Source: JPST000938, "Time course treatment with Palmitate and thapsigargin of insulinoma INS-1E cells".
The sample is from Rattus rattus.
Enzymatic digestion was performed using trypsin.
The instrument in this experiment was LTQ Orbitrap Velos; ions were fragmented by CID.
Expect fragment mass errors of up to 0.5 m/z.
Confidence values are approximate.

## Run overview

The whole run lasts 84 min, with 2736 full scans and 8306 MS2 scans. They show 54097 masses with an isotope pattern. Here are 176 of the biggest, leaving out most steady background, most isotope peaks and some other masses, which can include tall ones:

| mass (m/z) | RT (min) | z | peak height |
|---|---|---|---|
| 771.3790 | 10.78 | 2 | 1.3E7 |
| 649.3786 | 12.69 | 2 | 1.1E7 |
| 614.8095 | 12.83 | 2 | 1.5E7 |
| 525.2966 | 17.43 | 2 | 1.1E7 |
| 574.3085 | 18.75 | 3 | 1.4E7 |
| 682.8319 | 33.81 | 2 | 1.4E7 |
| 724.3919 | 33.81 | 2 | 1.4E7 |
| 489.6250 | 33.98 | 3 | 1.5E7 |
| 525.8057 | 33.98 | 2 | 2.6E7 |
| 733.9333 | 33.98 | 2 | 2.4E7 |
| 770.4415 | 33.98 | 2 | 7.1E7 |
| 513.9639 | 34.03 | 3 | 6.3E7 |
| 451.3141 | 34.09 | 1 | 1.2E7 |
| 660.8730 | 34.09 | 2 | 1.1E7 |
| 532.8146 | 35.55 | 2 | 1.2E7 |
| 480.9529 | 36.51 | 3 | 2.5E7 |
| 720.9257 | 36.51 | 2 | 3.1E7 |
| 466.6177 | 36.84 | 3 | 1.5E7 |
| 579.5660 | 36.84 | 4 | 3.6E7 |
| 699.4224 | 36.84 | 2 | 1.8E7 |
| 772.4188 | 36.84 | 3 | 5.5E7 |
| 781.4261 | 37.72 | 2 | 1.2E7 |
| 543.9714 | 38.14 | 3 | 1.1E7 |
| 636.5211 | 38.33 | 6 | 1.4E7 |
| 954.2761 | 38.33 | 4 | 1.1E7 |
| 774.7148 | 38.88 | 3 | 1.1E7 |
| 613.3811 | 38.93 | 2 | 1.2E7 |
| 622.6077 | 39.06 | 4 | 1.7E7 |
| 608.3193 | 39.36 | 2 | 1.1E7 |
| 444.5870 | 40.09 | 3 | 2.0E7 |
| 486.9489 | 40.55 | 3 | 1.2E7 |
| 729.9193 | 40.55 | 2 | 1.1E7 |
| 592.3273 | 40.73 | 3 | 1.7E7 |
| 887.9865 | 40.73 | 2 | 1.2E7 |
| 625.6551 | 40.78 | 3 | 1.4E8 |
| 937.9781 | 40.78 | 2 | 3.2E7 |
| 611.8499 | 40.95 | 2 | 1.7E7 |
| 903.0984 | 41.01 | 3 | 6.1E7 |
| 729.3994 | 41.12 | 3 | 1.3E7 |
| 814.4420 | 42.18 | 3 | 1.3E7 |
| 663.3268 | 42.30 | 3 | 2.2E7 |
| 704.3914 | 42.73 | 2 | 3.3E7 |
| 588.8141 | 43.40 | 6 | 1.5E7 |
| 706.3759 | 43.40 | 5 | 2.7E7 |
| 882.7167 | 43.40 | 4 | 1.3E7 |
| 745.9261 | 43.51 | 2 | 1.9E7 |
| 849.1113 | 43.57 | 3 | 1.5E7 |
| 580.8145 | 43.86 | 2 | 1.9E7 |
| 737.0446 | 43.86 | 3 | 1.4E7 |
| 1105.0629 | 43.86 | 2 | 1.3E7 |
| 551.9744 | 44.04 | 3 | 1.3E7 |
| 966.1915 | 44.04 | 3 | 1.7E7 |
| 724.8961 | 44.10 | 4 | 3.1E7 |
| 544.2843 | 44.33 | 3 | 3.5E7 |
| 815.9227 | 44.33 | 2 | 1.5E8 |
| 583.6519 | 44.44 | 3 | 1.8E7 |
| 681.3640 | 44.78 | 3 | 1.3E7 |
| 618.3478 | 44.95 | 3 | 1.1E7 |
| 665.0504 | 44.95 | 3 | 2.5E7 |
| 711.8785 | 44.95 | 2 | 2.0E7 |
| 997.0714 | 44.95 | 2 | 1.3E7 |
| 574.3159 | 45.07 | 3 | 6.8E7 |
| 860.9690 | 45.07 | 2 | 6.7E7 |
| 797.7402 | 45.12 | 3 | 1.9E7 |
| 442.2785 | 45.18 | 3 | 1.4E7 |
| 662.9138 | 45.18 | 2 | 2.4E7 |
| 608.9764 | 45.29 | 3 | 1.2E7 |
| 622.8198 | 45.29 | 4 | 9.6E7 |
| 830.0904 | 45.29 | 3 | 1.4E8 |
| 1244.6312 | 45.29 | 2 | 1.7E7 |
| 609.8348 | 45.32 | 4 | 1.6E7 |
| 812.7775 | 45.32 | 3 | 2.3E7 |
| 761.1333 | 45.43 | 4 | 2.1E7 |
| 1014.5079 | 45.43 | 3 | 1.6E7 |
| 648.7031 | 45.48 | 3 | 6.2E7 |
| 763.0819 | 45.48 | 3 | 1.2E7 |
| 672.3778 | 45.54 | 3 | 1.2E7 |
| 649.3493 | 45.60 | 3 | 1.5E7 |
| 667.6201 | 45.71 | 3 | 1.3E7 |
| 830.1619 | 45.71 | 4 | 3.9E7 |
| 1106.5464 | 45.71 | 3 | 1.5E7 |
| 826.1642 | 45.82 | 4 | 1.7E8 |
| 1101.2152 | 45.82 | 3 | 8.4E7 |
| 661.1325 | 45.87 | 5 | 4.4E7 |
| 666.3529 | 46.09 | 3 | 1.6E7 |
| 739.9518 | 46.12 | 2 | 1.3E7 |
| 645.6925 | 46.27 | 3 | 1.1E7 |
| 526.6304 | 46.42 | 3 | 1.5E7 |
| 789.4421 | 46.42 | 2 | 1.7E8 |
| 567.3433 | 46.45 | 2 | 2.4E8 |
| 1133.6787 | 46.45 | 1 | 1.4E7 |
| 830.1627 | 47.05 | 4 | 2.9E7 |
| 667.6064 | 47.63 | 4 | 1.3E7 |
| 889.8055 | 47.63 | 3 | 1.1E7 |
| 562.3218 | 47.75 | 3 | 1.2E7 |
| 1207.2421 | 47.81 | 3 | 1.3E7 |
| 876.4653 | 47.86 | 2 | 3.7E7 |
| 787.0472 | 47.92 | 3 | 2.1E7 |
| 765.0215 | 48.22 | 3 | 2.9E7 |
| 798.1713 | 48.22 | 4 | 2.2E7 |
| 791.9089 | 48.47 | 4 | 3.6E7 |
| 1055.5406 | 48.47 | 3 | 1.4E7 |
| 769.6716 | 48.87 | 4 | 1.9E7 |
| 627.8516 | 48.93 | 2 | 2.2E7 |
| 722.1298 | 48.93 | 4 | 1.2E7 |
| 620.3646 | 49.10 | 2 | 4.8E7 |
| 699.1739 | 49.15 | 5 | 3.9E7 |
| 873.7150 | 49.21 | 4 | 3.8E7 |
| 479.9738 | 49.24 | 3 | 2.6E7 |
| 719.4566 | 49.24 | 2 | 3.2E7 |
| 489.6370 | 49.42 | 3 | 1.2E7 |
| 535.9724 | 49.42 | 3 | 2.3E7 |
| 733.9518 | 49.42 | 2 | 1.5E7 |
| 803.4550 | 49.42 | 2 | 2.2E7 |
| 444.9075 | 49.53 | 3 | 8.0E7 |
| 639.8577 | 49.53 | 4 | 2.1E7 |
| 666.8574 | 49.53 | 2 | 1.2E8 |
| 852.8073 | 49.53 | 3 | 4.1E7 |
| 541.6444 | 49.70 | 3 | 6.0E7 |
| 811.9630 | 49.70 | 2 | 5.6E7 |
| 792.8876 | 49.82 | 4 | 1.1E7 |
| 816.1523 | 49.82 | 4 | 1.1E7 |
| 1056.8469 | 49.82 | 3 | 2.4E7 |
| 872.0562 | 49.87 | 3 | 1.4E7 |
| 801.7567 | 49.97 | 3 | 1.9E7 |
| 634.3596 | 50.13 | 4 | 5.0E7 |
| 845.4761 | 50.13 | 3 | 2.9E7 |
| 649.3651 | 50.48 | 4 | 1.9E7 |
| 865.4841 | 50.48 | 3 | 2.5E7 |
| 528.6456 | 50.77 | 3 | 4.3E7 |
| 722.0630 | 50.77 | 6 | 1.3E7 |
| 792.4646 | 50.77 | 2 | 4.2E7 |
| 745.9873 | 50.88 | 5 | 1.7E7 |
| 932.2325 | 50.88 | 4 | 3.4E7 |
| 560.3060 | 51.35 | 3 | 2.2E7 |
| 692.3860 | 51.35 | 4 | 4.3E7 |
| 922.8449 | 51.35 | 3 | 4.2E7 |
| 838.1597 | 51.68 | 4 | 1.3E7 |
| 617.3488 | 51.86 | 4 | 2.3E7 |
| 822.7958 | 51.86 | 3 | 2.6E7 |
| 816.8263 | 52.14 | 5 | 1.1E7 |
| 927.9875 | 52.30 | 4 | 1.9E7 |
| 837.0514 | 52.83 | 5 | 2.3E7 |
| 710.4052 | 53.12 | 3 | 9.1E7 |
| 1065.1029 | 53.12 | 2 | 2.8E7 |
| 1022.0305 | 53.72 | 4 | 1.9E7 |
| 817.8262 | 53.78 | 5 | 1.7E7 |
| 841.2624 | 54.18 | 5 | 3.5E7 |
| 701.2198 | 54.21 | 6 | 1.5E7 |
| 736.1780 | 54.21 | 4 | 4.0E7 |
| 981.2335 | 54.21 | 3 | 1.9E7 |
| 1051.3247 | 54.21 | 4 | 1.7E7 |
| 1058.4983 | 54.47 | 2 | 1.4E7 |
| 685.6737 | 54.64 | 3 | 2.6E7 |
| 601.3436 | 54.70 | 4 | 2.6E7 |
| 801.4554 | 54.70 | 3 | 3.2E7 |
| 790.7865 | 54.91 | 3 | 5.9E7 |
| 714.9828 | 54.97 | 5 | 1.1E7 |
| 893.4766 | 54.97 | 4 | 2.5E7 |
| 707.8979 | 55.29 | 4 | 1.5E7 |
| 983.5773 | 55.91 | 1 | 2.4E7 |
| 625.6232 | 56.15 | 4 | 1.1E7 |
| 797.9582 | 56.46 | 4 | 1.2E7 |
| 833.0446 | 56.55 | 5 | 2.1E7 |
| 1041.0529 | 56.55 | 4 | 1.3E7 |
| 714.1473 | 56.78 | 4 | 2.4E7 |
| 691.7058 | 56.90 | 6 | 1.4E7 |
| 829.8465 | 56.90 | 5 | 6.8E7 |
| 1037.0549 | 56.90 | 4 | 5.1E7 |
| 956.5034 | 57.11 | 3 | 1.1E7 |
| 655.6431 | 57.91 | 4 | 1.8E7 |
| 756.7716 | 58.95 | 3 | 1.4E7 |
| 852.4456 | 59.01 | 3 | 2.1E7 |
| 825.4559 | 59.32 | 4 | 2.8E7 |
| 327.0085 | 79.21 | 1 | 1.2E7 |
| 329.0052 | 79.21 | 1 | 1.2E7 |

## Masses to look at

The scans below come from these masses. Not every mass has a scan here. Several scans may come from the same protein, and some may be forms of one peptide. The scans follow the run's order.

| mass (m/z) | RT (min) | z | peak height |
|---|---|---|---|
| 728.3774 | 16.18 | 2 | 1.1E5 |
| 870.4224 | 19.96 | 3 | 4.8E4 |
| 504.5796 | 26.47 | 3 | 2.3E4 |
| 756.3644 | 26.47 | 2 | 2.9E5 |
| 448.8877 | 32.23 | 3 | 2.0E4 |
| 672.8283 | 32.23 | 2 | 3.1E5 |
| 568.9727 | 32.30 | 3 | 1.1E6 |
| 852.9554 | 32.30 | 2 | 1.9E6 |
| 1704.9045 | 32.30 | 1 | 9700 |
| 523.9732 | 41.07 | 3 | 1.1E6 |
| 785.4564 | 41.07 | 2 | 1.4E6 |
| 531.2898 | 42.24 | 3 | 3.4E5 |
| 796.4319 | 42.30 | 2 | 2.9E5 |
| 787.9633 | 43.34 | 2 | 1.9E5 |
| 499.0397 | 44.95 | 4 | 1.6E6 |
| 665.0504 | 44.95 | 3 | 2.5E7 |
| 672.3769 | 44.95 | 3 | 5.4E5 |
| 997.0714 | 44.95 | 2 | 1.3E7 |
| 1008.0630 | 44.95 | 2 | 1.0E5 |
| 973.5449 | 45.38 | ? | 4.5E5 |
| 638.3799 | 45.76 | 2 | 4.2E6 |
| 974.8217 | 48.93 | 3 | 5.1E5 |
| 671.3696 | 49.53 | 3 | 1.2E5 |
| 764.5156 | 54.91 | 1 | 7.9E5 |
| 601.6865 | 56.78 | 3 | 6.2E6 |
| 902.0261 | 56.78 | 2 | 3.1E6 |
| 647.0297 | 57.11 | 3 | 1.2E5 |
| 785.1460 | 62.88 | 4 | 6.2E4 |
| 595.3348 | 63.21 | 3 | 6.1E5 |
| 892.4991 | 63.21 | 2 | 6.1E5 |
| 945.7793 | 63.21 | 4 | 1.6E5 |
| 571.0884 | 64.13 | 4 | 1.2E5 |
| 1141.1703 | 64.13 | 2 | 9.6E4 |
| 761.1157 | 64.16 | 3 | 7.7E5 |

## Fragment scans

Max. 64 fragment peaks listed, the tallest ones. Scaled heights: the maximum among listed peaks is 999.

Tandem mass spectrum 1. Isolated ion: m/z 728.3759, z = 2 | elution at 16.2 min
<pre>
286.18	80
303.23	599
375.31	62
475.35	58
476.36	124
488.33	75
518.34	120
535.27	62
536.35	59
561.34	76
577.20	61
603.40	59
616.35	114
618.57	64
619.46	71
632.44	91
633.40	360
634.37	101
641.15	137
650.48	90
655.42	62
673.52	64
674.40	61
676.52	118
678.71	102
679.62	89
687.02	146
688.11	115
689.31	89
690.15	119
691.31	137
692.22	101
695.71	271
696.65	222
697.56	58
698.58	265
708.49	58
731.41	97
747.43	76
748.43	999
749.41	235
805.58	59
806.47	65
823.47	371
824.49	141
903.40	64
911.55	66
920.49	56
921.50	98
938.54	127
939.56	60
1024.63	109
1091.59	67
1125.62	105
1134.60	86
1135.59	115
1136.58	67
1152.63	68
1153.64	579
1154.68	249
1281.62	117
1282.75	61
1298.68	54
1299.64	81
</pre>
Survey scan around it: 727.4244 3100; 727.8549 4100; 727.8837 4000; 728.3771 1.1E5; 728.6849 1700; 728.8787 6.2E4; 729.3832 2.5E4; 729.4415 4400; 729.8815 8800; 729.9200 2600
Assignments:
y2-NH3 286.18
y2 303.23
b2 518.34
b3-NH3 616.35
b3 633.40
b3 M+1 634.37
y5-NH3 691.31
y5 708.49
b4-NH3 731.41
b4 748.43
b4 M+1 749.41
y6-NH3 806.47
y6 823.47
y6 M+1 824.49
b5 911.55
y7-H2O 920.49
y7-NH3 921.50
y7 938.54
y7 M+1 939.56
b6 1024.63
a7 1125.62
b7-H2O 1135.59
b7 1153.64
b7 M+1 1154.68
b8 1281.62
b8 M+1 1282.75
Candidate: [iTRAQ8plex]-GRDDYLEQR
Confidence: 99%
Alternative assignments: -
From: Histone-lysine N-methyltransferase, H3 lysine-36 specific (Nsd1, A0A8I6AMN8, Rattus norvegicus)

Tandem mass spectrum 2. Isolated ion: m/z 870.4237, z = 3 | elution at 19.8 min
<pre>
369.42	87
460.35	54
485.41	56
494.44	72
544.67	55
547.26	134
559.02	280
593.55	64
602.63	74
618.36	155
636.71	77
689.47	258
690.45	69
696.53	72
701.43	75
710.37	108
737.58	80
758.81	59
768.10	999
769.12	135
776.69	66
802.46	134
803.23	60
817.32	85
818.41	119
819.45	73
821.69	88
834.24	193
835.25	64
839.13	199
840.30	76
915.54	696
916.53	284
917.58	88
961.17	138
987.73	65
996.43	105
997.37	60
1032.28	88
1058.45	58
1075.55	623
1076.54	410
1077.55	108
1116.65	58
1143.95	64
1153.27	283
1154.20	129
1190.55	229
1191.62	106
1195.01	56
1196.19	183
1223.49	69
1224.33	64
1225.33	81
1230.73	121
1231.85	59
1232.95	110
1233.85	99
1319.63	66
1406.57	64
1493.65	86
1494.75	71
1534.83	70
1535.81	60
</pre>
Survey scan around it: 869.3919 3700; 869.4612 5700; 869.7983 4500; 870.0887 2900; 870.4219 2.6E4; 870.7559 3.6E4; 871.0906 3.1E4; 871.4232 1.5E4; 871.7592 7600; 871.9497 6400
Assignments:
b1 2+ 369.42
y4 460.35
b3 2+ 494.44
y5 547.26
b4 2+ 559.02
b5 2+ 602.63
y6 618.36
y7 689.47
y7 M+1 690.45
b7 2+ 710.37
b1 737.58
b8 2+ 768.10
y8 818.41
y8 M+1 819.45
b9-H2O 2+ 839.13
y9 915.54
y9 M+1 916.53
b11 2+ 961.17
b3 987.73
b12 2+ 996.43
b13 2+ 1032.28
y10-NH3 1058.45
y10 or b14 2+ 1075.55
b4 1116.65
y11 1190.55
y11 M+1 1191.62
y12 1319.63
y13 1406.57
y14 1493.65
y14 M+1 1494.75
b8 1534.83
b8 M+1 1535.81
Candidate: [iTRAQ8plex]-K[iTRAQ8plex]SYESSEDC[Carbamidomethyl]PEAASSPTR
Confidence: 99%
Alternative assignments: -
From: RNA demethylase ALKBH5 (Alkbh5, D3ZKD3, Rattus norvegicus)

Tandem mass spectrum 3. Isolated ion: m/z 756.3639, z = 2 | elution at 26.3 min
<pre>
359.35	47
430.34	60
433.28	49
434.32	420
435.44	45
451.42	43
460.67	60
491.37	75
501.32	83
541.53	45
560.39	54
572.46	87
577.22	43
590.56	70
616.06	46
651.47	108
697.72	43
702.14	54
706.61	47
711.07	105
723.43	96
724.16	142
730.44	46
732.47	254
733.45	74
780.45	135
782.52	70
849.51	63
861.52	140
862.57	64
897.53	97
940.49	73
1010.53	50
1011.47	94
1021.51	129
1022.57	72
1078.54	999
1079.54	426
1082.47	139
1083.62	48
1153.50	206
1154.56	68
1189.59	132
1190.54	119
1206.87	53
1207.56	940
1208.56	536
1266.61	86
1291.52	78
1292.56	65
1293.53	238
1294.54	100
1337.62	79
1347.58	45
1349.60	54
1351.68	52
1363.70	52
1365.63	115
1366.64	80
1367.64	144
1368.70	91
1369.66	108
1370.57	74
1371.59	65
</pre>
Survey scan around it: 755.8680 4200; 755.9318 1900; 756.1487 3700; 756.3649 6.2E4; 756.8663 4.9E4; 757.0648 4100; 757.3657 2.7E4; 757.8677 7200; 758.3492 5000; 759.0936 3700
Assignments:
y3 359.35
y4 430.34
b1 434.32
b1 M+1 435.44
b2 491.37
y5 501.32
y6 572.46
b3 651.47
y7 732.47
y7 M+1 733.45
b4 780.45
y8 861.52
y8 M+1 862.57
b5 940.49
b6 1011.47
y9 1021.51
y9 M+1 1022.57
y10 1078.54
y10 M+1 1079.54
b7 1082.47
b7 M+1 1083.62
b8 1153.50
b8 M+1 1154.56
b9 1266.61
b10 1337.62
Candidate: [iTRAQ8plex]-EGC[Carbamidomethyl]EC[Carbamidomethyl]AAALAR
Confidence: 99%
Alternative assignments: -
From: Dynein, axonemal, assembly factor 5 (Dnaaf5, A0ABK0LDA6, Rattus norvegicus)

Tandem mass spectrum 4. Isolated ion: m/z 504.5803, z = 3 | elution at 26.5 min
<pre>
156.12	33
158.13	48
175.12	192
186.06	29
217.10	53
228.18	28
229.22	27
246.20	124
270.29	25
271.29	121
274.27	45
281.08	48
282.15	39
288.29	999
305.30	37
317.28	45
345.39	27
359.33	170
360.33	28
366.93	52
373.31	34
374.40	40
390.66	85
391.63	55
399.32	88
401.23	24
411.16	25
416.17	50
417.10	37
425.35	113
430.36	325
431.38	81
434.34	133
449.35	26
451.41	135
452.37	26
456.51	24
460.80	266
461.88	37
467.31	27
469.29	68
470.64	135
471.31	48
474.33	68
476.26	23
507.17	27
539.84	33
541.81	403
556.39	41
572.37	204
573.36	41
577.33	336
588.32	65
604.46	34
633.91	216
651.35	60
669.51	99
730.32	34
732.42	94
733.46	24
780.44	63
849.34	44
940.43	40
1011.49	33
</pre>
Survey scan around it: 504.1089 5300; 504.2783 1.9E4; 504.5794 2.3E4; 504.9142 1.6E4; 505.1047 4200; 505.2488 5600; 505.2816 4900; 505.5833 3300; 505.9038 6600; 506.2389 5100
Same neutral mass as scan 3, at another charge and at about the same time. Shared peaks include that scan's b3, b4, b5, b6, y3, y4, y6 and y7.
Assignments:
y1-NH3 158.13
y1 175.12
y2-H2O 228.18
y2 246.20
y3 359.33
y3 M+1 360.33
y7 2+ 366.93
b4 2+ 390.66
y4 430.36
b1 434.34
b5 2+ 470.64
y10 2+ 539.84
b7 2+ 541.81
y6 572.37
y6 M+1 573.36
b8 2+ 577.33
b9 2+ 633.91
b3 651.35
b10 2+ 669.51
y7 732.42
y7 M+1 733.46
b4 780.44
b5 940.43
b6 1011.49
Candidate: [iTRAQ8plex]-EGC[Carbamidomethyl]EC[Carbamidomethyl]AAALAR
Confidence: 99%
Alternative assignments: -
From: Dynein, axonemal, assembly factor 5 (Dnaaf5, A0ABK0LDA6, Rattus norvegicus)

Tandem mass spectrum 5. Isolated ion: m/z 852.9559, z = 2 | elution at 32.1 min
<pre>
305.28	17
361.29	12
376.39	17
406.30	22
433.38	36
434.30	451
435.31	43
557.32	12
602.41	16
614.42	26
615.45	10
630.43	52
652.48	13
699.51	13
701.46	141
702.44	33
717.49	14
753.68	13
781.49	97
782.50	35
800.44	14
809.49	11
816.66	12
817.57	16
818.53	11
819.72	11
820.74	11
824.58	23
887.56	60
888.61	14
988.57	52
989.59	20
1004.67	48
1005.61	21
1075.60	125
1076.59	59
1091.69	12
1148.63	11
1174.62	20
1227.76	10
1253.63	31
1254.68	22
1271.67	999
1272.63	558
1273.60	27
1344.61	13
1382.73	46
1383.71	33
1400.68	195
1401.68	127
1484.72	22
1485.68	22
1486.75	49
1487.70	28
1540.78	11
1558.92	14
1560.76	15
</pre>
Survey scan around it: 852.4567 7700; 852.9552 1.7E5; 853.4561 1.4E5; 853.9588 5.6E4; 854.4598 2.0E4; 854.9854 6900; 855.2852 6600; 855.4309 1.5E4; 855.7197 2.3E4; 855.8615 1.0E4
Assignments:
y3 361.29
a1 406.30
b1 434.30
b1 M+1 435.31
y6 614.42
y6 M+1 615.45
b3 630.43
y7 701.46
y7 M+1 702.44
b4 717.49
y9 887.56
y9 M+1 888.61
y10 988.57
y10 M+1 989.59
b7 1004.67
b7 M+1 1005.61
y11 1075.60
y11 M+1 1076.59
b9 1148.63
y12 1174.62
y13-H2O 1253.63
y13 1271.67
y13 M+1 1272.63
Candidate: [iTRAQ8plex]-EPVSTGESGPVSVR
Confidence: 99%
Alternative assignments: -
From: G protein-regulated inducer of neurite outgrowth 1 (Gprin1, A0A8I6AJM0, Rattus norvegicus)

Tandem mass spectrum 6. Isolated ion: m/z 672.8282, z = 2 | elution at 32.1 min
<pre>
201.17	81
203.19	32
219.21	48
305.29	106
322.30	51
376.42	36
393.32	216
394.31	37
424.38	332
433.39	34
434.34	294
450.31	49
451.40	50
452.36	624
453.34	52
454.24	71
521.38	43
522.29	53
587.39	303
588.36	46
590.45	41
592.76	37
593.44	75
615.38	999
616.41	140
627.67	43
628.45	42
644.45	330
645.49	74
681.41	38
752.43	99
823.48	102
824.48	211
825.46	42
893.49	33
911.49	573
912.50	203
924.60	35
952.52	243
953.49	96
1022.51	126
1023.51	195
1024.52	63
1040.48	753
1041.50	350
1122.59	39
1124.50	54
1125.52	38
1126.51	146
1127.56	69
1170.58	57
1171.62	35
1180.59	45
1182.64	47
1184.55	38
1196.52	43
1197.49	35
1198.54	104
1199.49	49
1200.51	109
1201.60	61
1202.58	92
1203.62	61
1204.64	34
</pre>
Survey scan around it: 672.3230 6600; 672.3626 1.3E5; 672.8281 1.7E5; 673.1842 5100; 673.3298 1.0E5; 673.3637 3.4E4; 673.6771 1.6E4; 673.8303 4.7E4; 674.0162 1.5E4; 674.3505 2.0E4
Assignments:
y2-NH3 305.29
y2 322.30
y3 393.32
y3 M+1 394.31
b1 434.34
b2 521.38
y4 522.29
y5 593.44
b3 681.41
b4 752.43
b5 823.48
y7 824.48
y7 M+1 825.46
y8-H2O 893.49
y8 911.49
y8 M+1 912.50
a6 924.60
b6 952.52
b6 M+1 953.49
b7 1023.51
b7 M+1 1024.52
b8 1170.58
b8 M+1 1171.62
Candidate: [iTRAQ8plex]-ESC[Carbamidomethyl]AAEAFR
Confidence: 99%
Alternative assignments: -
From: Tuberin (Tsc2, P49816, Rattus norvegicus)

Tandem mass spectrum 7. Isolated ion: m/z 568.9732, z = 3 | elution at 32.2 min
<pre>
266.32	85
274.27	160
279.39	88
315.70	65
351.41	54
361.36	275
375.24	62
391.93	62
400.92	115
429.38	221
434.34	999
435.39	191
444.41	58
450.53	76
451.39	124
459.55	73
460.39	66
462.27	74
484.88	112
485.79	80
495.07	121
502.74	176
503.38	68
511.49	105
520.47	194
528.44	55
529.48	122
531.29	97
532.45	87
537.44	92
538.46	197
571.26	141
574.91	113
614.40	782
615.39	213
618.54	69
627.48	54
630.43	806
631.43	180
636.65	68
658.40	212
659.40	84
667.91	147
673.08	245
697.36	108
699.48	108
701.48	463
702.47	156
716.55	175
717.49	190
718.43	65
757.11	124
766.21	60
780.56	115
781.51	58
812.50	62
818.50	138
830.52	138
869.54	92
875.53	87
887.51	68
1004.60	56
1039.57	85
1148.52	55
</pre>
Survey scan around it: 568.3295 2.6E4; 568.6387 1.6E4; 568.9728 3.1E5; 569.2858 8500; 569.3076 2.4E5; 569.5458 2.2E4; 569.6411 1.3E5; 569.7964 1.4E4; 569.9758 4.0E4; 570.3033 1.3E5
The same neutral mass as scan 5, at another charge and at about the same time. Recurring here: that scan's b3, b4, b7, b9, y3, y6, y7 and y9.
Assignments:
y2 274.27
y5 2+ 279.39
y7 2+ 351.41
y3 361.36
b1 434.34
b1 M+1 435.39
y9 2+ 444.41
y10 2+ 495.07
b7 2+ 502.74
a2 503.38
y11-H2O 2+ 529.48
b2 531.29
b8-H2O 2+ 537.44
y11 2+ 538.46
b9 2+ 574.91
y6 614.40
y6 M+1 615.39
y13-H2O 2+ 627.48
b3 630.43
b3 M+1 631.43
y13 2+ 636.65
b11 2+ 673.08
b4-H2O 699.48
y7 701.48
y7 M+1 702.47
b12 2+ 716.55
b4 717.49
b4 M+1 718.43
b13-H2O 2+ 757.11
b13 2+ 766.21
y8-H2O 812.50
b5 818.50
y8 830.52
y9-H2O 869.54
b6 875.53
y9 887.51
b7 1004.60
b9 1148.52
Candidate: [iTRAQ8plex]-EPVSTGESGPVSVR
Confidence: 99%
Alternative assignments: -
From: G protein-regulated inducer of neurite outgrowth 1 (Gprin1, A0A8I6AJM0, Rattus norvegicus)

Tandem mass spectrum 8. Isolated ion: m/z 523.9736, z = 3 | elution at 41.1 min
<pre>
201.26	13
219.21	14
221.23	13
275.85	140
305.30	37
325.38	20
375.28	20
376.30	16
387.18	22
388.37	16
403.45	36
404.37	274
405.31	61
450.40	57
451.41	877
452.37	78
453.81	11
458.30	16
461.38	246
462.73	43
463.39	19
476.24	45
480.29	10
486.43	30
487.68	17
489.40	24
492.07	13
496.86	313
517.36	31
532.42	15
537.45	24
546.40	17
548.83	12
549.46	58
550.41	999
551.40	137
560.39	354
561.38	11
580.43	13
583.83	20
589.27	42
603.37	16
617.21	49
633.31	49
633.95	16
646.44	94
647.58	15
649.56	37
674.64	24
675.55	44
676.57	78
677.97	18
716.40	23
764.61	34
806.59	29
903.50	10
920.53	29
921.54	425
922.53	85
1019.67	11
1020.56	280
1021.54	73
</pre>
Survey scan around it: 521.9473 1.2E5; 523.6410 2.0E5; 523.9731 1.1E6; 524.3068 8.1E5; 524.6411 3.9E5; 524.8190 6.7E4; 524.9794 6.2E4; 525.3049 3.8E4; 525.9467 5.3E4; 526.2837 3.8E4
Assignments:
y2 2+ 275.85
y3 2+ 325.38
b1 404.37
b1 M+1 405.31
y1 451.41
b5 2+ 461.38
y5 2+ 462.73
a2 489.40
b2 517.36
y2 550.41
y2 M+1 551.40
b7 2+ 560.39
y7 2+ 583.83
b3 646.44
b3 M+1 647.58
y3 649.56
y4 764.61
b4 806.59
b5 921.54
b5 M+1 922.53
b6 1020.56
b6 M+1 1021.54
Candidate: [iTRAQ8plex]-VIEC[Carbamidomethyl]DVVK[iTRAQ8plex]
Confidence: 99%
Alternative assignments: -
From: RNA-binding protein 14 (Rbm14, M0R9Q1, Rattus norvegicus)

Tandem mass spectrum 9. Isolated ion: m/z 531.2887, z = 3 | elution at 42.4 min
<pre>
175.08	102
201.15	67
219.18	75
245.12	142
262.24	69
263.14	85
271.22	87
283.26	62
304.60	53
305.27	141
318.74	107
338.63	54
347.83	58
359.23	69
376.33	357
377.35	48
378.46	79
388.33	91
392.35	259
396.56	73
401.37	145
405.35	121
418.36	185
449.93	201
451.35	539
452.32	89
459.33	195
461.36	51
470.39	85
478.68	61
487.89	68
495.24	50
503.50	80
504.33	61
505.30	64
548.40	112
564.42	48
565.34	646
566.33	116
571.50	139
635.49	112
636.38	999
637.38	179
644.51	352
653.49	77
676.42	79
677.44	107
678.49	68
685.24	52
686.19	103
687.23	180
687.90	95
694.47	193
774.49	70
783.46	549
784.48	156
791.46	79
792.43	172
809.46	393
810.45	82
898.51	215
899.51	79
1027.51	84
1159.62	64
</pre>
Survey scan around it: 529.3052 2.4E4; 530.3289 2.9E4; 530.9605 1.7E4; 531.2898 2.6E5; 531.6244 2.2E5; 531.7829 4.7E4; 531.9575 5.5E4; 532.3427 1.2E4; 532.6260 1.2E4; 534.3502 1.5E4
Assignments:
y2 2+ 283.26
b3 2+ 318.74
y3 2+ 347.83
b1 376.33
b1 M+1 377.35
b4 2+ 392.35
y4 2+ 405.35
b5 2+ 449.93
y1 451.35
y1 M+1 452.32
y5 2+ 478.68
a2 495.24
y2-NH3 548.40
y2 565.34
y2 M+1 566.33
b7 2+ 571.50
b3 636.38
b3 M+1 637.38
y3-H2O 676.42
y3-NH3 677.44
y3 694.47
b4 783.46
b4 M+1 784.48
y4-H2O 791.46
y4-NH3 792.43
y4 809.46
y4 M+1 810.45
b5 898.51
b5 M+1 899.51
b6 1027.51
Candidate: [iTRAQ8plex]-AM[Oxidation]LFDENK[iTRAQ8plex]
Confidence: 99%
Alternative assignments: -
From: Serine/threonine-protein kinase MRCK beta (Cdc42bpb, Q7TT49, Rattus norvegicus)

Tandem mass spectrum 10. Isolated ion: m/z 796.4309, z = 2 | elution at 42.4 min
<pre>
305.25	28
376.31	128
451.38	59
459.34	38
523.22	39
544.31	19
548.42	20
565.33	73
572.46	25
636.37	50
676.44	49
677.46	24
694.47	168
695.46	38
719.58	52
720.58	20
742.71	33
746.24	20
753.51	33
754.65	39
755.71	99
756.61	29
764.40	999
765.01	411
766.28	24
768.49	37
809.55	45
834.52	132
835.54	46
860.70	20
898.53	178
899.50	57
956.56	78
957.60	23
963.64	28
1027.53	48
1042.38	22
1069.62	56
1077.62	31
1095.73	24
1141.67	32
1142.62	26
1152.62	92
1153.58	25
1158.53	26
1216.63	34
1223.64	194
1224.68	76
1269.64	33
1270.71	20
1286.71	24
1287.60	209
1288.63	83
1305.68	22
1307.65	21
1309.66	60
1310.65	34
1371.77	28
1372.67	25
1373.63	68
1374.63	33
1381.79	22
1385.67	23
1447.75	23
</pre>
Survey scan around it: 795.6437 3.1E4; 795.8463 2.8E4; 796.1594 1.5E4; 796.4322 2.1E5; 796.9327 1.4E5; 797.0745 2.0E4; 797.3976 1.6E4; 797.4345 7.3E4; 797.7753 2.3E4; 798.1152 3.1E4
Same neutral mass as scan 9, at another charge and at about the same time. The peaks in common include scan 9's b1, b3, b5, b6, y1, y2, y3 and y4.
Assignments:
b1 376.31
y1 451.38
b2 523.22
y2-NH3 548.42
y2 565.33
b3 636.37
y3-H2O 676.44
y3 694.47
y3 M+1 695.46
y4 809.55
b5 898.53
b5 M+1 899.50
y5 956.56
y5 M+1 957.60
b6 1027.53
y6 1069.62
b7 1141.67
b7 M+1 1142.62
y7 1216.63
Candidate: [iTRAQ8plex]-AM[Oxidation]LFDENK[iTRAQ8plex]
Confidence: 99%
Alternative assignments: -
From: Serine/threonine-protein kinase MRCK beta (Cdc42bpb, Q7TT49, Rattus norvegicus)

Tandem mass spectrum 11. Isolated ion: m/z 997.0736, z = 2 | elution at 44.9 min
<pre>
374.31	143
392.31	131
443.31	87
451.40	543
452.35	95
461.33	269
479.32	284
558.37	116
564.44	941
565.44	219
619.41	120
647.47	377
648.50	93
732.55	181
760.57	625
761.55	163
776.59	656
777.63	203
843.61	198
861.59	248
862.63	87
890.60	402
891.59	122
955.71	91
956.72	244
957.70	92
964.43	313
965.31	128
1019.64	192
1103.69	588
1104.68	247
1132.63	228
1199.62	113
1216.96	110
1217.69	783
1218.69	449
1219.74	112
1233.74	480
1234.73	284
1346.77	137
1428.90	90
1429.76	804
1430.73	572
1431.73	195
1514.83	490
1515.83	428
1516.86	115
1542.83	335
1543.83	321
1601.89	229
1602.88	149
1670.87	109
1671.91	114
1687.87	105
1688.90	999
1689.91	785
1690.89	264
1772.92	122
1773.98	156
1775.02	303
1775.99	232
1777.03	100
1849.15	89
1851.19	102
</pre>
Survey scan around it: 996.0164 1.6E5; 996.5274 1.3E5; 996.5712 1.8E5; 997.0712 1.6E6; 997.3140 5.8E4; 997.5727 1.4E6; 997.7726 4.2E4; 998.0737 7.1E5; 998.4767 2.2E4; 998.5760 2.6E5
Assignments:
b1 392.31
y1 451.40
y1 M+1 452.35
b2-H2O 461.33
b2 479.32
b3-H2O 558.37
y2 564.44
y2 M+1 565.44
a4 619.41
b4 647.47
b4 M+1 648.50
a5 732.55
b5 760.57
b5 M+1 761.55
y4 776.59
y4 M+1 777.63
b6-H2O 843.61
b6 861.59
b6 M+1 862.63
y5 890.60
y5 M+1 891.59
b7-H2O 956.72
b7-H2O M+1 957.70
y6 1019.64
b8 1103.69
b8 M+1 1104.68
y7 1132.63
b9-H2O 1199.62
b9 1217.69
b9 M+1 1218.69
y8 1233.74
y8 M+1 1234.73
y9 1346.77
b11 1429.76
b11 M+1 1430.73
y11 1514.83
y11 M+1 1515.83
b12 1542.83
b12 M+1 1543.83
y12 1601.89
y12 M+1 1602.88
Candidate: [iTRAQ8plex]-SSPAITLENPDIK[iTRAQ8plex]
Confidence: 99%
Alternative assignments: -
From: NADH-cytochrome b5 reductase 3 (Cyb5r3, P20070, Rattus norvegicus)

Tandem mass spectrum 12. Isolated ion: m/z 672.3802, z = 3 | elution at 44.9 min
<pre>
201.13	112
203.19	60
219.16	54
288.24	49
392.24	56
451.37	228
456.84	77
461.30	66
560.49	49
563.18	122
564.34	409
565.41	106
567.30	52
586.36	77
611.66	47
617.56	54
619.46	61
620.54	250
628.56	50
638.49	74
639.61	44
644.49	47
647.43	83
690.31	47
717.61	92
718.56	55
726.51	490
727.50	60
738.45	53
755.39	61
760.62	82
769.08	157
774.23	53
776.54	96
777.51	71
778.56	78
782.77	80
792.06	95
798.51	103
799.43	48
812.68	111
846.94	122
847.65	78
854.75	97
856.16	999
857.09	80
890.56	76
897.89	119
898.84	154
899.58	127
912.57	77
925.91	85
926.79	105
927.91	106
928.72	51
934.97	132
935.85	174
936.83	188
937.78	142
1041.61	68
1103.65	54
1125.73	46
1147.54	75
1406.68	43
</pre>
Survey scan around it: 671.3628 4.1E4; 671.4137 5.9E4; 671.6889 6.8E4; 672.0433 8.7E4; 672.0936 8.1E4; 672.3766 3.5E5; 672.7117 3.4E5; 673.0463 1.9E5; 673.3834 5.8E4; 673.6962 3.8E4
Against scan 11, this peptide measures about 21.99 Da heavier. Shared peaks include scan 11's b1, b4, y1, y2, y4 and y5. Moved by the same mass: that scan's b8 to 1125.73, y6 to 1041.61.
Assignments:
b1 392.24
y1 451.37
b2-H2O 461.30
b8 2+ 563.18
y2 564.34
y2 M+1 565.41
b9 2+ 620.54
y8 2+ 628.56
b4 647.43
b11-H2O 2+ 717.61
b11 2+ 726.51
y11 2+ 769.08
y4 776.54
y12 2+ 812.68
y5 890.56
y6 1041.61
b8 1125.73
Candidate: [iTRAQ8plex]-SSPAITLENPDIK[iTRAQ8plex] and a sodium ion in place of a proton (+21.982 Da), position not fixed by the fragments
Confidence: 90%
Alternative assignments: -
From: NADH-cytochrome b5 reductase 3 (Cyb5r3, P20070, Rattus norvegicus)

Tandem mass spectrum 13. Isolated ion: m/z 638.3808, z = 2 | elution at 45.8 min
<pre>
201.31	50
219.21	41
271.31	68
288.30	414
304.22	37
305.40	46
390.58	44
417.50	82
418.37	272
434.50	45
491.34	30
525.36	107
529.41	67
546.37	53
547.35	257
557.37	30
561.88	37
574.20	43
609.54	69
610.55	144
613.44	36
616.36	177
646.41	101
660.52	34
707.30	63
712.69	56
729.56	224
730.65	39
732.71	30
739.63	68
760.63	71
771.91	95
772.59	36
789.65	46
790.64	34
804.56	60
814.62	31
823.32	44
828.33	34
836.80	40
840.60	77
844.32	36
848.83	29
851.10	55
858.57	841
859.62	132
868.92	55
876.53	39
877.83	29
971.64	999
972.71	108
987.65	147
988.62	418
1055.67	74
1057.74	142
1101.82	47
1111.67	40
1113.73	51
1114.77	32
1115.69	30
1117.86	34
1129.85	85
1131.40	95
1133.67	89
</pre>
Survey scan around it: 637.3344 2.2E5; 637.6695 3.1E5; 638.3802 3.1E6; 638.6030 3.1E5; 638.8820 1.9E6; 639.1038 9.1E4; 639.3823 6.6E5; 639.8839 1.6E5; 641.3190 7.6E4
Assignments:
y2-NH3 271.31
y2 288.30
y3 417.50
b1 418.37
b2-H2O 529.41
b2 547.35
y5-NH3 613.44
b3 646.41
y6 729.56
y6 M+1 730.65
b4 760.63
y7-H2O 840.60
y7 858.57
b5 859.62
b6-NH3 971.64
b6-NH3 M+1 972.71
b6 988.62
b7 1101.82
Candidate: [iTRAQ8plex]-IEVNVELR
Confidence: 70%
Alternative assignments: [iTRAQ8plex]-LELAQELR (20%)
Another sequence also explains some of the peaks.
From: Importin subunit alpha (Kpna2, Q6P6T9, Rattus norvegicus), if the peptide is right

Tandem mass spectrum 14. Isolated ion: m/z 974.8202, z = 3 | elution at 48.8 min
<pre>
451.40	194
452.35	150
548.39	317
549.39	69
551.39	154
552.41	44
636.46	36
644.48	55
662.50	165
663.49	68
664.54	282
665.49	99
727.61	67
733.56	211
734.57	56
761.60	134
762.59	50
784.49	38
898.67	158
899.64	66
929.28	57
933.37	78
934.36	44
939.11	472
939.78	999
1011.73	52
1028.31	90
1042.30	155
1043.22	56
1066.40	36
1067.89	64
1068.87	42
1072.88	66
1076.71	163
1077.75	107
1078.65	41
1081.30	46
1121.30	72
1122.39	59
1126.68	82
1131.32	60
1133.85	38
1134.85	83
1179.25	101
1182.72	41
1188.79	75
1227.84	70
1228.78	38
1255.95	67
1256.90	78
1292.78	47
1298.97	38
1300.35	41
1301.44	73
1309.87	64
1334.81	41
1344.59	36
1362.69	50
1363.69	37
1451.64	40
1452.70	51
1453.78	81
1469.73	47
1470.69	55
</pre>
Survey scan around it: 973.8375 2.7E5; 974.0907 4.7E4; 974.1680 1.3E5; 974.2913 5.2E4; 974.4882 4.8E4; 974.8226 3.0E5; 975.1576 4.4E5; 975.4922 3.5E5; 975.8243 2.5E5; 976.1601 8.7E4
Assignments:
y1 451.40
y2 548.39
y2 M+1 549.39
b2 551.39
b2 M+1 552.41
a3 636.46
y3-H2O 644.48
y3 662.50
y3 M+1 663.49
b3 664.54
b3 M+1 665.49
y10 2+ 727.61
y4 761.60
y4 M+1 762.59
y5 898.67
y5 M+1 899.64
y6 1011.73
y7 1126.68
b16 2+ 1131.32
b17-H2O 2+ 1179.25
b9-NH3 1452.70
y10 1453.78
b9 1469.73
Candidate: [iTRAQ8plex]-FVLC[Carbamidomethyl]P[Oxidation]EC[Carbamidomethyl]ENPETDLHVNPK[iTRAQ8plex]
Confidence: 70%
Alternative assignments: -
From: Eukaryotic translation initiation factor 5 (Eif5, Q07205, Rattus norvegicus), if the peptide is right

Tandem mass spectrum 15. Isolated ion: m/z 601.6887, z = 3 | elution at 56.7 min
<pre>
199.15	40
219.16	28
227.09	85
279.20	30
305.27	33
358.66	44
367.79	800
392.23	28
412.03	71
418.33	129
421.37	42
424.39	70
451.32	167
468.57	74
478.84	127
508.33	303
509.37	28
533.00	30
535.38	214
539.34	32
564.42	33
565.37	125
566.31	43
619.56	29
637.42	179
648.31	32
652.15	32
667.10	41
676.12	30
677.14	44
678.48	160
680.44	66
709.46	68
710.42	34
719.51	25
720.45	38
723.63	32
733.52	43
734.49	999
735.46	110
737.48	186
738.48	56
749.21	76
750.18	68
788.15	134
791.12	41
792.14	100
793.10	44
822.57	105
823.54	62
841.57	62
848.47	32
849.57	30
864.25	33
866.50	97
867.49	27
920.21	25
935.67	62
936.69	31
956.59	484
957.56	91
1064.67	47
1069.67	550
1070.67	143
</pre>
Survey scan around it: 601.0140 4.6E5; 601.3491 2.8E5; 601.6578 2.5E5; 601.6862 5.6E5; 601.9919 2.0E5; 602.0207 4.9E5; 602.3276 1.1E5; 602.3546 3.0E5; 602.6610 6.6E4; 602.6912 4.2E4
Assignments:
y4 2+ 367.79
b1 418.33
y5 2+ 424.39
y1 451.32
b5 2+ 478.84
y2 508.33
y2 M+1 509.37
b6 2+ 535.38
b2 565.37
b2 M+1 566.31
y3 637.42
b3 678.48
y4 734.49
y4 M+1 735.46
b4 841.57
b5 956.59
b5 M+1 957.56
b6 1069.67
b6 M+1 1070.67
Candidate: [iTRAQ8plex]-LFLYDLPEGK[iTRAQ8plex]
Confidence: 99%
Alternative assignments: -
From: Serine/threonine-protein kinase MRCK beta (Cdc42bpb, Q7TT49, Rattus norvegicus)

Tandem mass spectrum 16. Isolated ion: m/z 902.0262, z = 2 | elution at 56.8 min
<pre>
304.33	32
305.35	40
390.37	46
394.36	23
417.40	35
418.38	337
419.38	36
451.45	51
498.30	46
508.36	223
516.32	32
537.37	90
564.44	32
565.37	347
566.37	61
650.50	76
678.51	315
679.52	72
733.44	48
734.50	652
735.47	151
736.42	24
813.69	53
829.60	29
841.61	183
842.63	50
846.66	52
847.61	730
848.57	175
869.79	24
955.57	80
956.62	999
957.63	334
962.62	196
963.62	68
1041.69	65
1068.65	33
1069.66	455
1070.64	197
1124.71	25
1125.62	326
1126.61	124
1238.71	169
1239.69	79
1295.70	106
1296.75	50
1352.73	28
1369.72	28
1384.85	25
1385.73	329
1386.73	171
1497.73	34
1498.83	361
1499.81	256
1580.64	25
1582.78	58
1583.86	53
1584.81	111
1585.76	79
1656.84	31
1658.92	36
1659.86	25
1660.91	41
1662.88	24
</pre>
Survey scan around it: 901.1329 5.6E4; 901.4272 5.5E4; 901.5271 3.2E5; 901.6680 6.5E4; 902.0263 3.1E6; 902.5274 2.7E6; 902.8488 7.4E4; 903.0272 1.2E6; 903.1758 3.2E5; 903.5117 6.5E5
Same neutral mass as scan 15, at another charge and at about the same time. Recurring here: that scan's b2, b3, b4, b5, b6, y1, y2 and y4.
Assignments:
a1 390.37
b1 418.38
b1 M+1 419.38
y1 451.45
y2 508.36
a2 537.37
b2 565.37
b2 M+1 566.37
a3 650.50
b3 678.51
b3 M+1 679.52
y4 734.50
y4 M+1 735.47
a4 813.69
y5-H2O 829.60
b4 841.61
b4 M+1 842.63
y5 847.61
y5 M+1 848.57
b5 956.62
b5 M+1 957.63
y6 962.62
y6 M+1 963.62
a6 1041.69
b6 1069.66
b6 M+1 1070.64
y7 1125.62
y7 M+1 1126.61
y8 1238.71
y8 M+1 1239.69
b8 1295.70
b8 M+1 1296.75
b9 1352.73
y9 1385.73
y9 M+1 1386.73
Candidate: [iTRAQ8plex]-LFLYDLPEGK[iTRAQ8plex]
Confidence: 99%
Alternative assignments: -
From: Serine/threonine-protein kinase MRCK beta (Cdc42bpb, Q7TT49, Rattus norvegicus)

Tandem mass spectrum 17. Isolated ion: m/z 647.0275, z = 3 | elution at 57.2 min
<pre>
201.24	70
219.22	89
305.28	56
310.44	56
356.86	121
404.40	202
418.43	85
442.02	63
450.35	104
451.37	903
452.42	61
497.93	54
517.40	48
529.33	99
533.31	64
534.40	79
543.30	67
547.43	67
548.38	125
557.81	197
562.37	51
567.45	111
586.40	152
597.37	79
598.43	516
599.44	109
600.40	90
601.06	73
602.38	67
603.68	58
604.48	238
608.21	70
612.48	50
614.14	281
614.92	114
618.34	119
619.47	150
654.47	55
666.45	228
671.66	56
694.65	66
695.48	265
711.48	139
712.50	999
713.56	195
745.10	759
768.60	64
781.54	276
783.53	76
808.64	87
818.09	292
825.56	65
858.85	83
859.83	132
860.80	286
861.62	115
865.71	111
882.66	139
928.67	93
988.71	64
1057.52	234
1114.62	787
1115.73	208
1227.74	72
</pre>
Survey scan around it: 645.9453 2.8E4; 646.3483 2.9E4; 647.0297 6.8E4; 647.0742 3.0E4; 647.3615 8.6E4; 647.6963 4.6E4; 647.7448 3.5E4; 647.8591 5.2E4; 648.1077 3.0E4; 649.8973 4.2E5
Assignments:
y3 2+ 356.86
b1 404.40
y5 2+ 442.02
y1 451.37
y1 M+1 452.42
b6 2+ 529.33
b7 2+ 557.81
b2 567.45
y2 598.43
y2 M+1 599.44
b3 666.45
b9 2+ 671.66
y3-NH3 695.48
y3 712.50
y3 M+1 713.56
b10 2+ 745.10
y10 2+ 768.60
b4 781.54
y4 825.56
y5 882.66
b5 928.67
b6 1057.52
b7 1114.62
b7 M+1 1115.73
b8 1227.74
Candidate: [iTRAQ8plex]-VYVDFEGINFK[iTRAQ8plex]
Confidence: 99%
Alternative assignments: -
From: Histone-lysine N-methyltransferase 2B (Kmt2b, A0A0G2K1E3, Rattus norvegicus)

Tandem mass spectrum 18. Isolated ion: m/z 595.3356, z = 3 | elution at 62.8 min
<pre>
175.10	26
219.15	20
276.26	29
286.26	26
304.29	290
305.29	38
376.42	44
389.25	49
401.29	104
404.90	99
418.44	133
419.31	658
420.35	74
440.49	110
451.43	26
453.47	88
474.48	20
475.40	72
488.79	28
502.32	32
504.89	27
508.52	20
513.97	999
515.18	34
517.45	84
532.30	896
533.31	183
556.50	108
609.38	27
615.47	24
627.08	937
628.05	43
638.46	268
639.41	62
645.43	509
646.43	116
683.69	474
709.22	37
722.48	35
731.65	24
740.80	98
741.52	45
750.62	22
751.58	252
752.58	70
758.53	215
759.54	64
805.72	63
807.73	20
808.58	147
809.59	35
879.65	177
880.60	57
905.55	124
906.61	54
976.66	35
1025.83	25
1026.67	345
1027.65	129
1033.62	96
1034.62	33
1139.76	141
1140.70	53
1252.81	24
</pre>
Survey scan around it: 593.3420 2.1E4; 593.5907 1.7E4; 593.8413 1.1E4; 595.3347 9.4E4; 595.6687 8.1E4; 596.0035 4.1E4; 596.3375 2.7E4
Assignments:
y1 175.10
y2-H2O 286.26
y2 304.29
y3-H2O 401.29
b5 2+ 404.90
b1 418.44
y3 419.31
y3 M+1 420.35
b6 2+ 440.49
y7 2+ 453.47
b2 475.40
y8 2+ 488.79
b7-H2O 2+ 504.89
b7 2+ 513.97
y9 2+ 517.45
y4 532.30
y4 M+1 533.31
b9 2+ 627.08
b3 638.46
b3 M+1 639.41
y5 645.43
y5 M+1 646.43
b10 2+ 683.69
b11 2+ 740.80
b4 751.58
b4 M+1 752.58
y6 758.53
y6 M+1 759.54
b12 2+ 805.72
b5 808.58
b5 M+1 809.59
b6 879.65
b6 M+1 880.60
y7 905.55
y7 M+1 906.61
y8 976.66
b7 1026.67
b7 M+1 1027.65
y9 1033.62
y9 M+1 1034.62
b8 1139.76
b8 M+1 1140.70
b9 1252.81
Candidate: [iTRAQ8plex]-IGYLGAM[Oxidation]LLLDER
Confidence: 99%
Alternative assignments: -
From: AP-1 complex subunit gamma (Ap1g1, A0A8I5Y697, Rattus norvegicus)

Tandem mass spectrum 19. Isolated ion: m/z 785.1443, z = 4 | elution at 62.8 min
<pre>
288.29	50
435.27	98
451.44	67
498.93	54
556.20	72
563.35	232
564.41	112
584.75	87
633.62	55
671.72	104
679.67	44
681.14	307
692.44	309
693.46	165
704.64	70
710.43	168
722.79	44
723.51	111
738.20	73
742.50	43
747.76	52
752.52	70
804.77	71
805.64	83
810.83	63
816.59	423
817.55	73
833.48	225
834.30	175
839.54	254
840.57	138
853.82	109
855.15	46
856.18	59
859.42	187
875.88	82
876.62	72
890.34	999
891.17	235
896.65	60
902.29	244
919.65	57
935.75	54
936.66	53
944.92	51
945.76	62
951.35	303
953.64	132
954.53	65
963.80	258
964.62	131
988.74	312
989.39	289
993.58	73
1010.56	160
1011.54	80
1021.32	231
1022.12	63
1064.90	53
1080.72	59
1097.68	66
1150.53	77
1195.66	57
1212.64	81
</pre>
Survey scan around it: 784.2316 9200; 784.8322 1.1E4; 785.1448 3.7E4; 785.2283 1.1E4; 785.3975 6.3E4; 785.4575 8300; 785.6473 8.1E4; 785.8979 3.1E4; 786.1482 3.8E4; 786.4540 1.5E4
Assignments:
y2 288.29
y3 435.27
y4 563.35
y4 M+1 564.41
b7 2+ 584.75
b15 3+ 681.14
y5 692.44
y5 M+1 693.46
b16 3+ 710.43
b4 817.55
b12 2+ 833.48
y6 839.54
y6 M+1 840.57
b20 3+ 859.42
b13 2+ 890.34
y7 953.64
b14 2+ 963.80
b23 3+ 988.74
y8-NH3 993.58
y8 1010.56
y8 M+1 1011.54
b15 2+ 1021.32
y9 1097.68
y10-NH3 1195.66
y10 1212.64
Candidate: [iTRAQ8plex]-FHLDLTHPVEDGIFDSGNFEQFLR
Confidence: 99%
Alternative assignments: -
From: Ribosomal protein L22 like 1 (Rpl22l1, A6IHJ4, Rattus norvegicus)

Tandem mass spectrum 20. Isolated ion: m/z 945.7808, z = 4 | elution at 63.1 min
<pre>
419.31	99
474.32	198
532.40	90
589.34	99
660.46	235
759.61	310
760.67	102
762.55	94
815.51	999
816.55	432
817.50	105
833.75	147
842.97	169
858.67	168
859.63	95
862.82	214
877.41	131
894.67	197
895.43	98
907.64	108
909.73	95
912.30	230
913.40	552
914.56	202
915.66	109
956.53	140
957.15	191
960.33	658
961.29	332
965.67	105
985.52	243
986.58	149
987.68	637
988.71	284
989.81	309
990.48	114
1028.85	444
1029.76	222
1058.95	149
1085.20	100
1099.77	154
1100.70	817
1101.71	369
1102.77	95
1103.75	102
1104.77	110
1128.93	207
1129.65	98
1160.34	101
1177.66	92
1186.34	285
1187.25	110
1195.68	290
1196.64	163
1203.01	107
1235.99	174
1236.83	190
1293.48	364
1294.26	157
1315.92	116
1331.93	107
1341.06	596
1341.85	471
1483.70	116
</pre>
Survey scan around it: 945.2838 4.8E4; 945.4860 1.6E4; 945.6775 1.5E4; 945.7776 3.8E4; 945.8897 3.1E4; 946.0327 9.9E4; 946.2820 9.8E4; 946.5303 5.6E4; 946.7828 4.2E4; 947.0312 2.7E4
Assignments:
b1 419.31
y4 474.32
b2 532.40
y5 589.34
b3 660.46
b4 759.61
b4 M+1 760.67
y7 815.51
y7 M+1 816.55
y15 2+ 833.75
b5 858.67
b5 M+1 859.63
y8 914.56
y8 M+1 915.66
y17 2+ 960.33
y9 985.52
y9 M+1 986.58
b6 987.68
b6 M+1 988.71
y18 2+ 1028.85
y19 2+ 1085.20
b7 1100.70
b7 M+1 1101.71
y20 2+ 1128.93
y21 2+ 1186.34
y11 1195.68
y11 M+1 1196.64
b30 3+ 1203.01
y22 2+ 1235.99
b19 2+ 1236.83
b20 2+ 1293.48
y24-H2O 2+ 1331.93
y24 2+ 1341.06
b24 2+ 1483.70
Candidate: [iTRAQ8plex]-NIQVVELPIVDSLHPRPPYLPLAVPEDLADR
Confidence: 99%
Alternative assignments: -
From: Alpha-(1,6)-fucosyltransferase (Fut8, Q6EV76, Rattus norvegicus)

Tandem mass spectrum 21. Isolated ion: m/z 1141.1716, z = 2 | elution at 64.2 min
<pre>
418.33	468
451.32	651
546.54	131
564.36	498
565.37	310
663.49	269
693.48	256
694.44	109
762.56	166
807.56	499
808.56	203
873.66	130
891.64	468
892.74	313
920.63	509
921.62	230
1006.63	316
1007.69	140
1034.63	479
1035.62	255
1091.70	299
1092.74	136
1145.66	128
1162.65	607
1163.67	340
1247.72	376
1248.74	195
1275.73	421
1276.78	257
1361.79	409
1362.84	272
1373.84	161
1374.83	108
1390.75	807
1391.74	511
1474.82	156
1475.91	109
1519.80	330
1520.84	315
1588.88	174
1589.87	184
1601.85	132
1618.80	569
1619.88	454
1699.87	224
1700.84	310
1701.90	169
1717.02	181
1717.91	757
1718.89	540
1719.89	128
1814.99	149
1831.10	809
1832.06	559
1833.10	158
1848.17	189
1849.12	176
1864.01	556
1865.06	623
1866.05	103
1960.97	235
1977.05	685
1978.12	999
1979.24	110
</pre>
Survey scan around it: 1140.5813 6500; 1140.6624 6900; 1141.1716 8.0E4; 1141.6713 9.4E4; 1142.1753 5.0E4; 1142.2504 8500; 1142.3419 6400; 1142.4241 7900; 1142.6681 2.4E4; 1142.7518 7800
Assignments:
b1 418.33
y1 451.32
y2 564.36
y3 663.49
b3 693.48
b3 M+1 694.44
y4 762.56
b4 807.56
b4 M+1 808.56
y5-H2O 873.66
y5 891.64
y5 M+1 892.74
b5 920.63
b5 M+1 921.62
y6 1006.63
y6 M+1 1007.69
b6 1034.63
b6 M+1 1035.62
b7 1091.70
b7 M+1 1092.74
b8-NH3 1145.66
b8 1162.65
b8 M+1 1163.67
y9 1247.72
y9 M+1 1248.74
b9 1275.73
b9 M+1 1276.78
y10 1361.79
y10 M+1 1362.84
b10 1390.75
b10 M+1 1391.74
y11 1474.82
y11 M+1 1475.91
b11 1519.80
b11 M+1 1520.84
y12 1588.88
y12 M+1 1589.87
b12-NH3 1601.85
b12 1618.80
b12 M+1 1619.88
b13-H2O or y13-NH3 1699.87
y13 1717.02
b13 1717.91
b13 M+1 1718.89
b14 1831.10
b14 M+1 1832.06
y14 1864.01
y14 M+1 1865.06
Candidate: [iTRAQ8plex]-IFQNLNGALDEVVLK[iTRAQ8plex]
Confidence: 99%
Alternative assignments: -
From: Multifunctional procollagen lysine hydroxylase and glycosyltransferase LH3 (Plod3, Q5U367, Rattus norvegicus)

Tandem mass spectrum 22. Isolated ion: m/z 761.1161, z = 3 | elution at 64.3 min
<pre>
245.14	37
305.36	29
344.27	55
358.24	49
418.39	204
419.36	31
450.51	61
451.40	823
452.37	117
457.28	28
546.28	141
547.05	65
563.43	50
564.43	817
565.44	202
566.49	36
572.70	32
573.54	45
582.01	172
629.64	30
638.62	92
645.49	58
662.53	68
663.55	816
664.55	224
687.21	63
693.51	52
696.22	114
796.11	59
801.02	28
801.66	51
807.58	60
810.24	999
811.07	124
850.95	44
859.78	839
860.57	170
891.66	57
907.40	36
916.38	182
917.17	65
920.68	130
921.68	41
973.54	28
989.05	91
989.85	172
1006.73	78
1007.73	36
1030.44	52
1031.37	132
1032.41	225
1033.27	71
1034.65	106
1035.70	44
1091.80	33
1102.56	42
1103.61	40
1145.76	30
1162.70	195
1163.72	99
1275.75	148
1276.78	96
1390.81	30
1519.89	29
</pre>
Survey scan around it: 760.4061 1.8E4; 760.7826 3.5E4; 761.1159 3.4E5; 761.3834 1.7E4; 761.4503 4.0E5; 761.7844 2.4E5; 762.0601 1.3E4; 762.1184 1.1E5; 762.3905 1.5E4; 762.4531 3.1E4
The same neutral mass as scan 21, at another charge and at about the same time. Shared peaks include that scan's b9, b10, b11, y1, y2, y3, y5 and y6.
Assignments:
b1 418.39
b1 M+1 419.36
y1 451.40
y1 M+1 452.37
b7 2+ 546.28
y2 564.43
b8 2+ 582.01
b9 2+ 638.62
y3-H2O 645.49
y3 663.55
y3 M+1 664.55
b3 693.51
b10 2+ 696.22
b12-H2O 2+ 801.02
b4 807.58
b12 2+ 810.24
b13 2+ 859.78
y5 891.66
b14 2+ 916.38
b5 920.68
b5 M+1 921.68
y6 1006.73
y6 M+1 1007.73
b6 1034.65
b6 M+1 1035.70
b7 1091.80
b8-NH3 1145.76
b8 1162.70
b8 M+1 1163.72
b9 1275.75
b9 M+1 1276.78
b10 1390.81
b11 1519.89
Candidate: [iTRAQ8plex]-IFQNLNGALDEVVLK[iTRAQ8plex]
Confidence: 99%
Alternative assignments: -
From: Multifunctional procollagen lysine hydroxylase and glycosyltransferase LH3 (Plod3, Q5U367, Rattus norvegicus)

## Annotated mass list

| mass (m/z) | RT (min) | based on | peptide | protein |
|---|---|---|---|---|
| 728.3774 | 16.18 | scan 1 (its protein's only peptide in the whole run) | [iTRAQ8plex]-GRDDYLEQR | Nsd1 (rests on one peptide) |
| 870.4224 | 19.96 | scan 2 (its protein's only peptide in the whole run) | [iTRAQ8plex]-K[iTRAQ8plex]SYESSEDC[Carbamidomethyl]PEAASSPTR | Alkbh5 (rests on one peptide) |
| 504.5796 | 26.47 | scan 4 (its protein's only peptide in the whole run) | [iTRAQ8plex]-EGC[Carbamidomethyl]EC[Carbamidomethyl]AAALAR | Dnaaf5 (rests on one peptide) |
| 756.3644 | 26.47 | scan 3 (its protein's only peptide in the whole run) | [iTRAQ8plex]-EGC[Carbamidomethyl]EC[Carbamidomethyl]AAALAR | Dnaaf5 (rests on one peptide) |
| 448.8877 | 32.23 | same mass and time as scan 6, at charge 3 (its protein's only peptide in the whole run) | [iTRAQ8plex]-ESC[Carbamidomethyl]AAEAFR | Tsc2 (rests on one peptide) |
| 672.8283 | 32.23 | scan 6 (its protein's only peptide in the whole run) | [iTRAQ8plex]-ESC[Carbamidomethyl]AAEAFR | Tsc2 (rests on one peptide) |
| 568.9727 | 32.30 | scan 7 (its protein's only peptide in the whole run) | [iTRAQ8plex]-EPVSTGESGPVSVR | Gprin1 (rests on one peptide) |
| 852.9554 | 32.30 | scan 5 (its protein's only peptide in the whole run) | [iTRAQ8plex]-EPVSTGESGPVSVR | Gprin1 (rests on one peptide) |
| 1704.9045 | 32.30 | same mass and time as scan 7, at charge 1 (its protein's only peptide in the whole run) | [iTRAQ8plex]-EPVSTGESGPVSVR | Gprin1 (rests on one peptide) |
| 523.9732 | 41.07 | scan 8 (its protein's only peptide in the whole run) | [iTRAQ8plex]-VIEC[Carbamidomethyl]DVVK[iTRAQ8plex] | Rbm14 (rests on one peptide) |
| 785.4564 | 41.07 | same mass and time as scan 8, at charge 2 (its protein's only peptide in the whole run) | [iTRAQ8plex]-VIEC[Carbamidomethyl]DVVK[iTRAQ8plex] | Rbm14 (rests on one peptide) |
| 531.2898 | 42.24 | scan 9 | [iTRAQ8plex]-AM[Oxidation]LFDENK[iTRAQ8plex] | Cdc42bpb |
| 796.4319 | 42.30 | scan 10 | [iTRAQ8plex]-AM[Oxidation]LFDENK[iTRAQ8plex] | Cdc42bpb |
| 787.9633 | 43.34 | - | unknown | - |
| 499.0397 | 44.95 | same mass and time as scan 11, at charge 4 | [iTRAQ8plex]-SSPAITLENPDIK[iTRAQ8plex] | Cyb5r3 |
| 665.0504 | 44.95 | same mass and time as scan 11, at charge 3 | [iTRAQ8plex]-SSPAITLENPDIK[iTRAQ8plex] | Cyb5r3 |
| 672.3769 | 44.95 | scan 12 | [iTRAQ8plex]-SSPAITLENPDIK[iTRAQ8plex] plus a sodium ion in place of a proton (+21.982 Da), site not determined | Cyb5r3 |
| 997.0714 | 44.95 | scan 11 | [iTRAQ8plex]-SSPAITLENPDIK[iTRAQ8plex] | Cyb5r3 |
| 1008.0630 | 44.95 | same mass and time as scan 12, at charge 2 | [iTRAQ8plex]-SSPAITLENPDIK[iTRAQ8plex], carrying a sodium ion in place of a proton (+21.982 Da) at an undetermined site | Cyb5r3 |
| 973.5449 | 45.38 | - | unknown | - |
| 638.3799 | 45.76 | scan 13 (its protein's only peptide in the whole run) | [iTRAQ8plex]-IEVNVELR (uncertain) | Kpna2, if the peptide is right (rests on one peptide) |
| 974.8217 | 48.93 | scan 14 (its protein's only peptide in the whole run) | [iTRAQ8plex]-FVLC[Carbamidomethyl]P[Oxidation]EC[Carbamidomethyl]ENPETDLHVNPK[iTRAQ8plex] (uncertain) | Eif5, if the peptide is right (rests on one peptide) |
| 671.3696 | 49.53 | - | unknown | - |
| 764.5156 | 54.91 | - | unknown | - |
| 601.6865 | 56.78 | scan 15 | [iTRAQ8plex]-LFLYDLPEGK[iTRAQ8plex] | Cdc42bpb |
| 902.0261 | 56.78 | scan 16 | [iTRAQ8plex]-LFLYDLPEGK[iTRAQ8plex] | Cdc42bpb |
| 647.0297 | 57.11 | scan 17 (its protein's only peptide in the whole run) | [iTRAQ8plex]-VYVDFEGINFK[iTRAQ8plex] | Kmt2b (rests on one peptide) |
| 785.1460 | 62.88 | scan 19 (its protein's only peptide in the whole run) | [iTRAQ8plex]-FHLDLTHPVEDGIFDSGNFEQFLR | Rpl22l1 (rests on one peptide) |
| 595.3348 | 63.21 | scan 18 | [iTRAQ8plex]-IGYLGAM[Oxidation]LLLDER | Ap1g1 |
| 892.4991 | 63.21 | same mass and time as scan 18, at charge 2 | [iTRAQ8plex]-IGYLGAM[Oxidation]LLLDER | Ap1g1 |
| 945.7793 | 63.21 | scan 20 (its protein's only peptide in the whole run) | [iTRAQ8plex]-NIQVVELPIVDSLHPRPPYLPLAVPEDLADR | Fut8 (rests on one peptide) |
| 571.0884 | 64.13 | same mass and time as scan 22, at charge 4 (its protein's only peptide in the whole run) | [iTRAQ8plex]-IFQNLNGALDEVVLK[iTRAQ8plex] | Plod3 (rests on one peptide) |
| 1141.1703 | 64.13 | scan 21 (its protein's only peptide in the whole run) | [iTRAQ8plex]-IFQNLNGALDEVVLK[iTRAQ8plex] | Plod3 (rests on one peptide) |
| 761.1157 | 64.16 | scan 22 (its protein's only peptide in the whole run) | [iTRAQ8plex]-IFQNLNGALDEVVLK[iTRAQ8plex] | Plod3 (rests on one peptide) |

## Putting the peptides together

- Scans 9, 10, 15 and 16: 2 peptides of Serine/threonine-protein kinase MRCK beta (Cdc42bpb, Q7TT49, Rattus norvegicus). These scans cover residues 767-774 and 1127-1136 of its 1713 residues.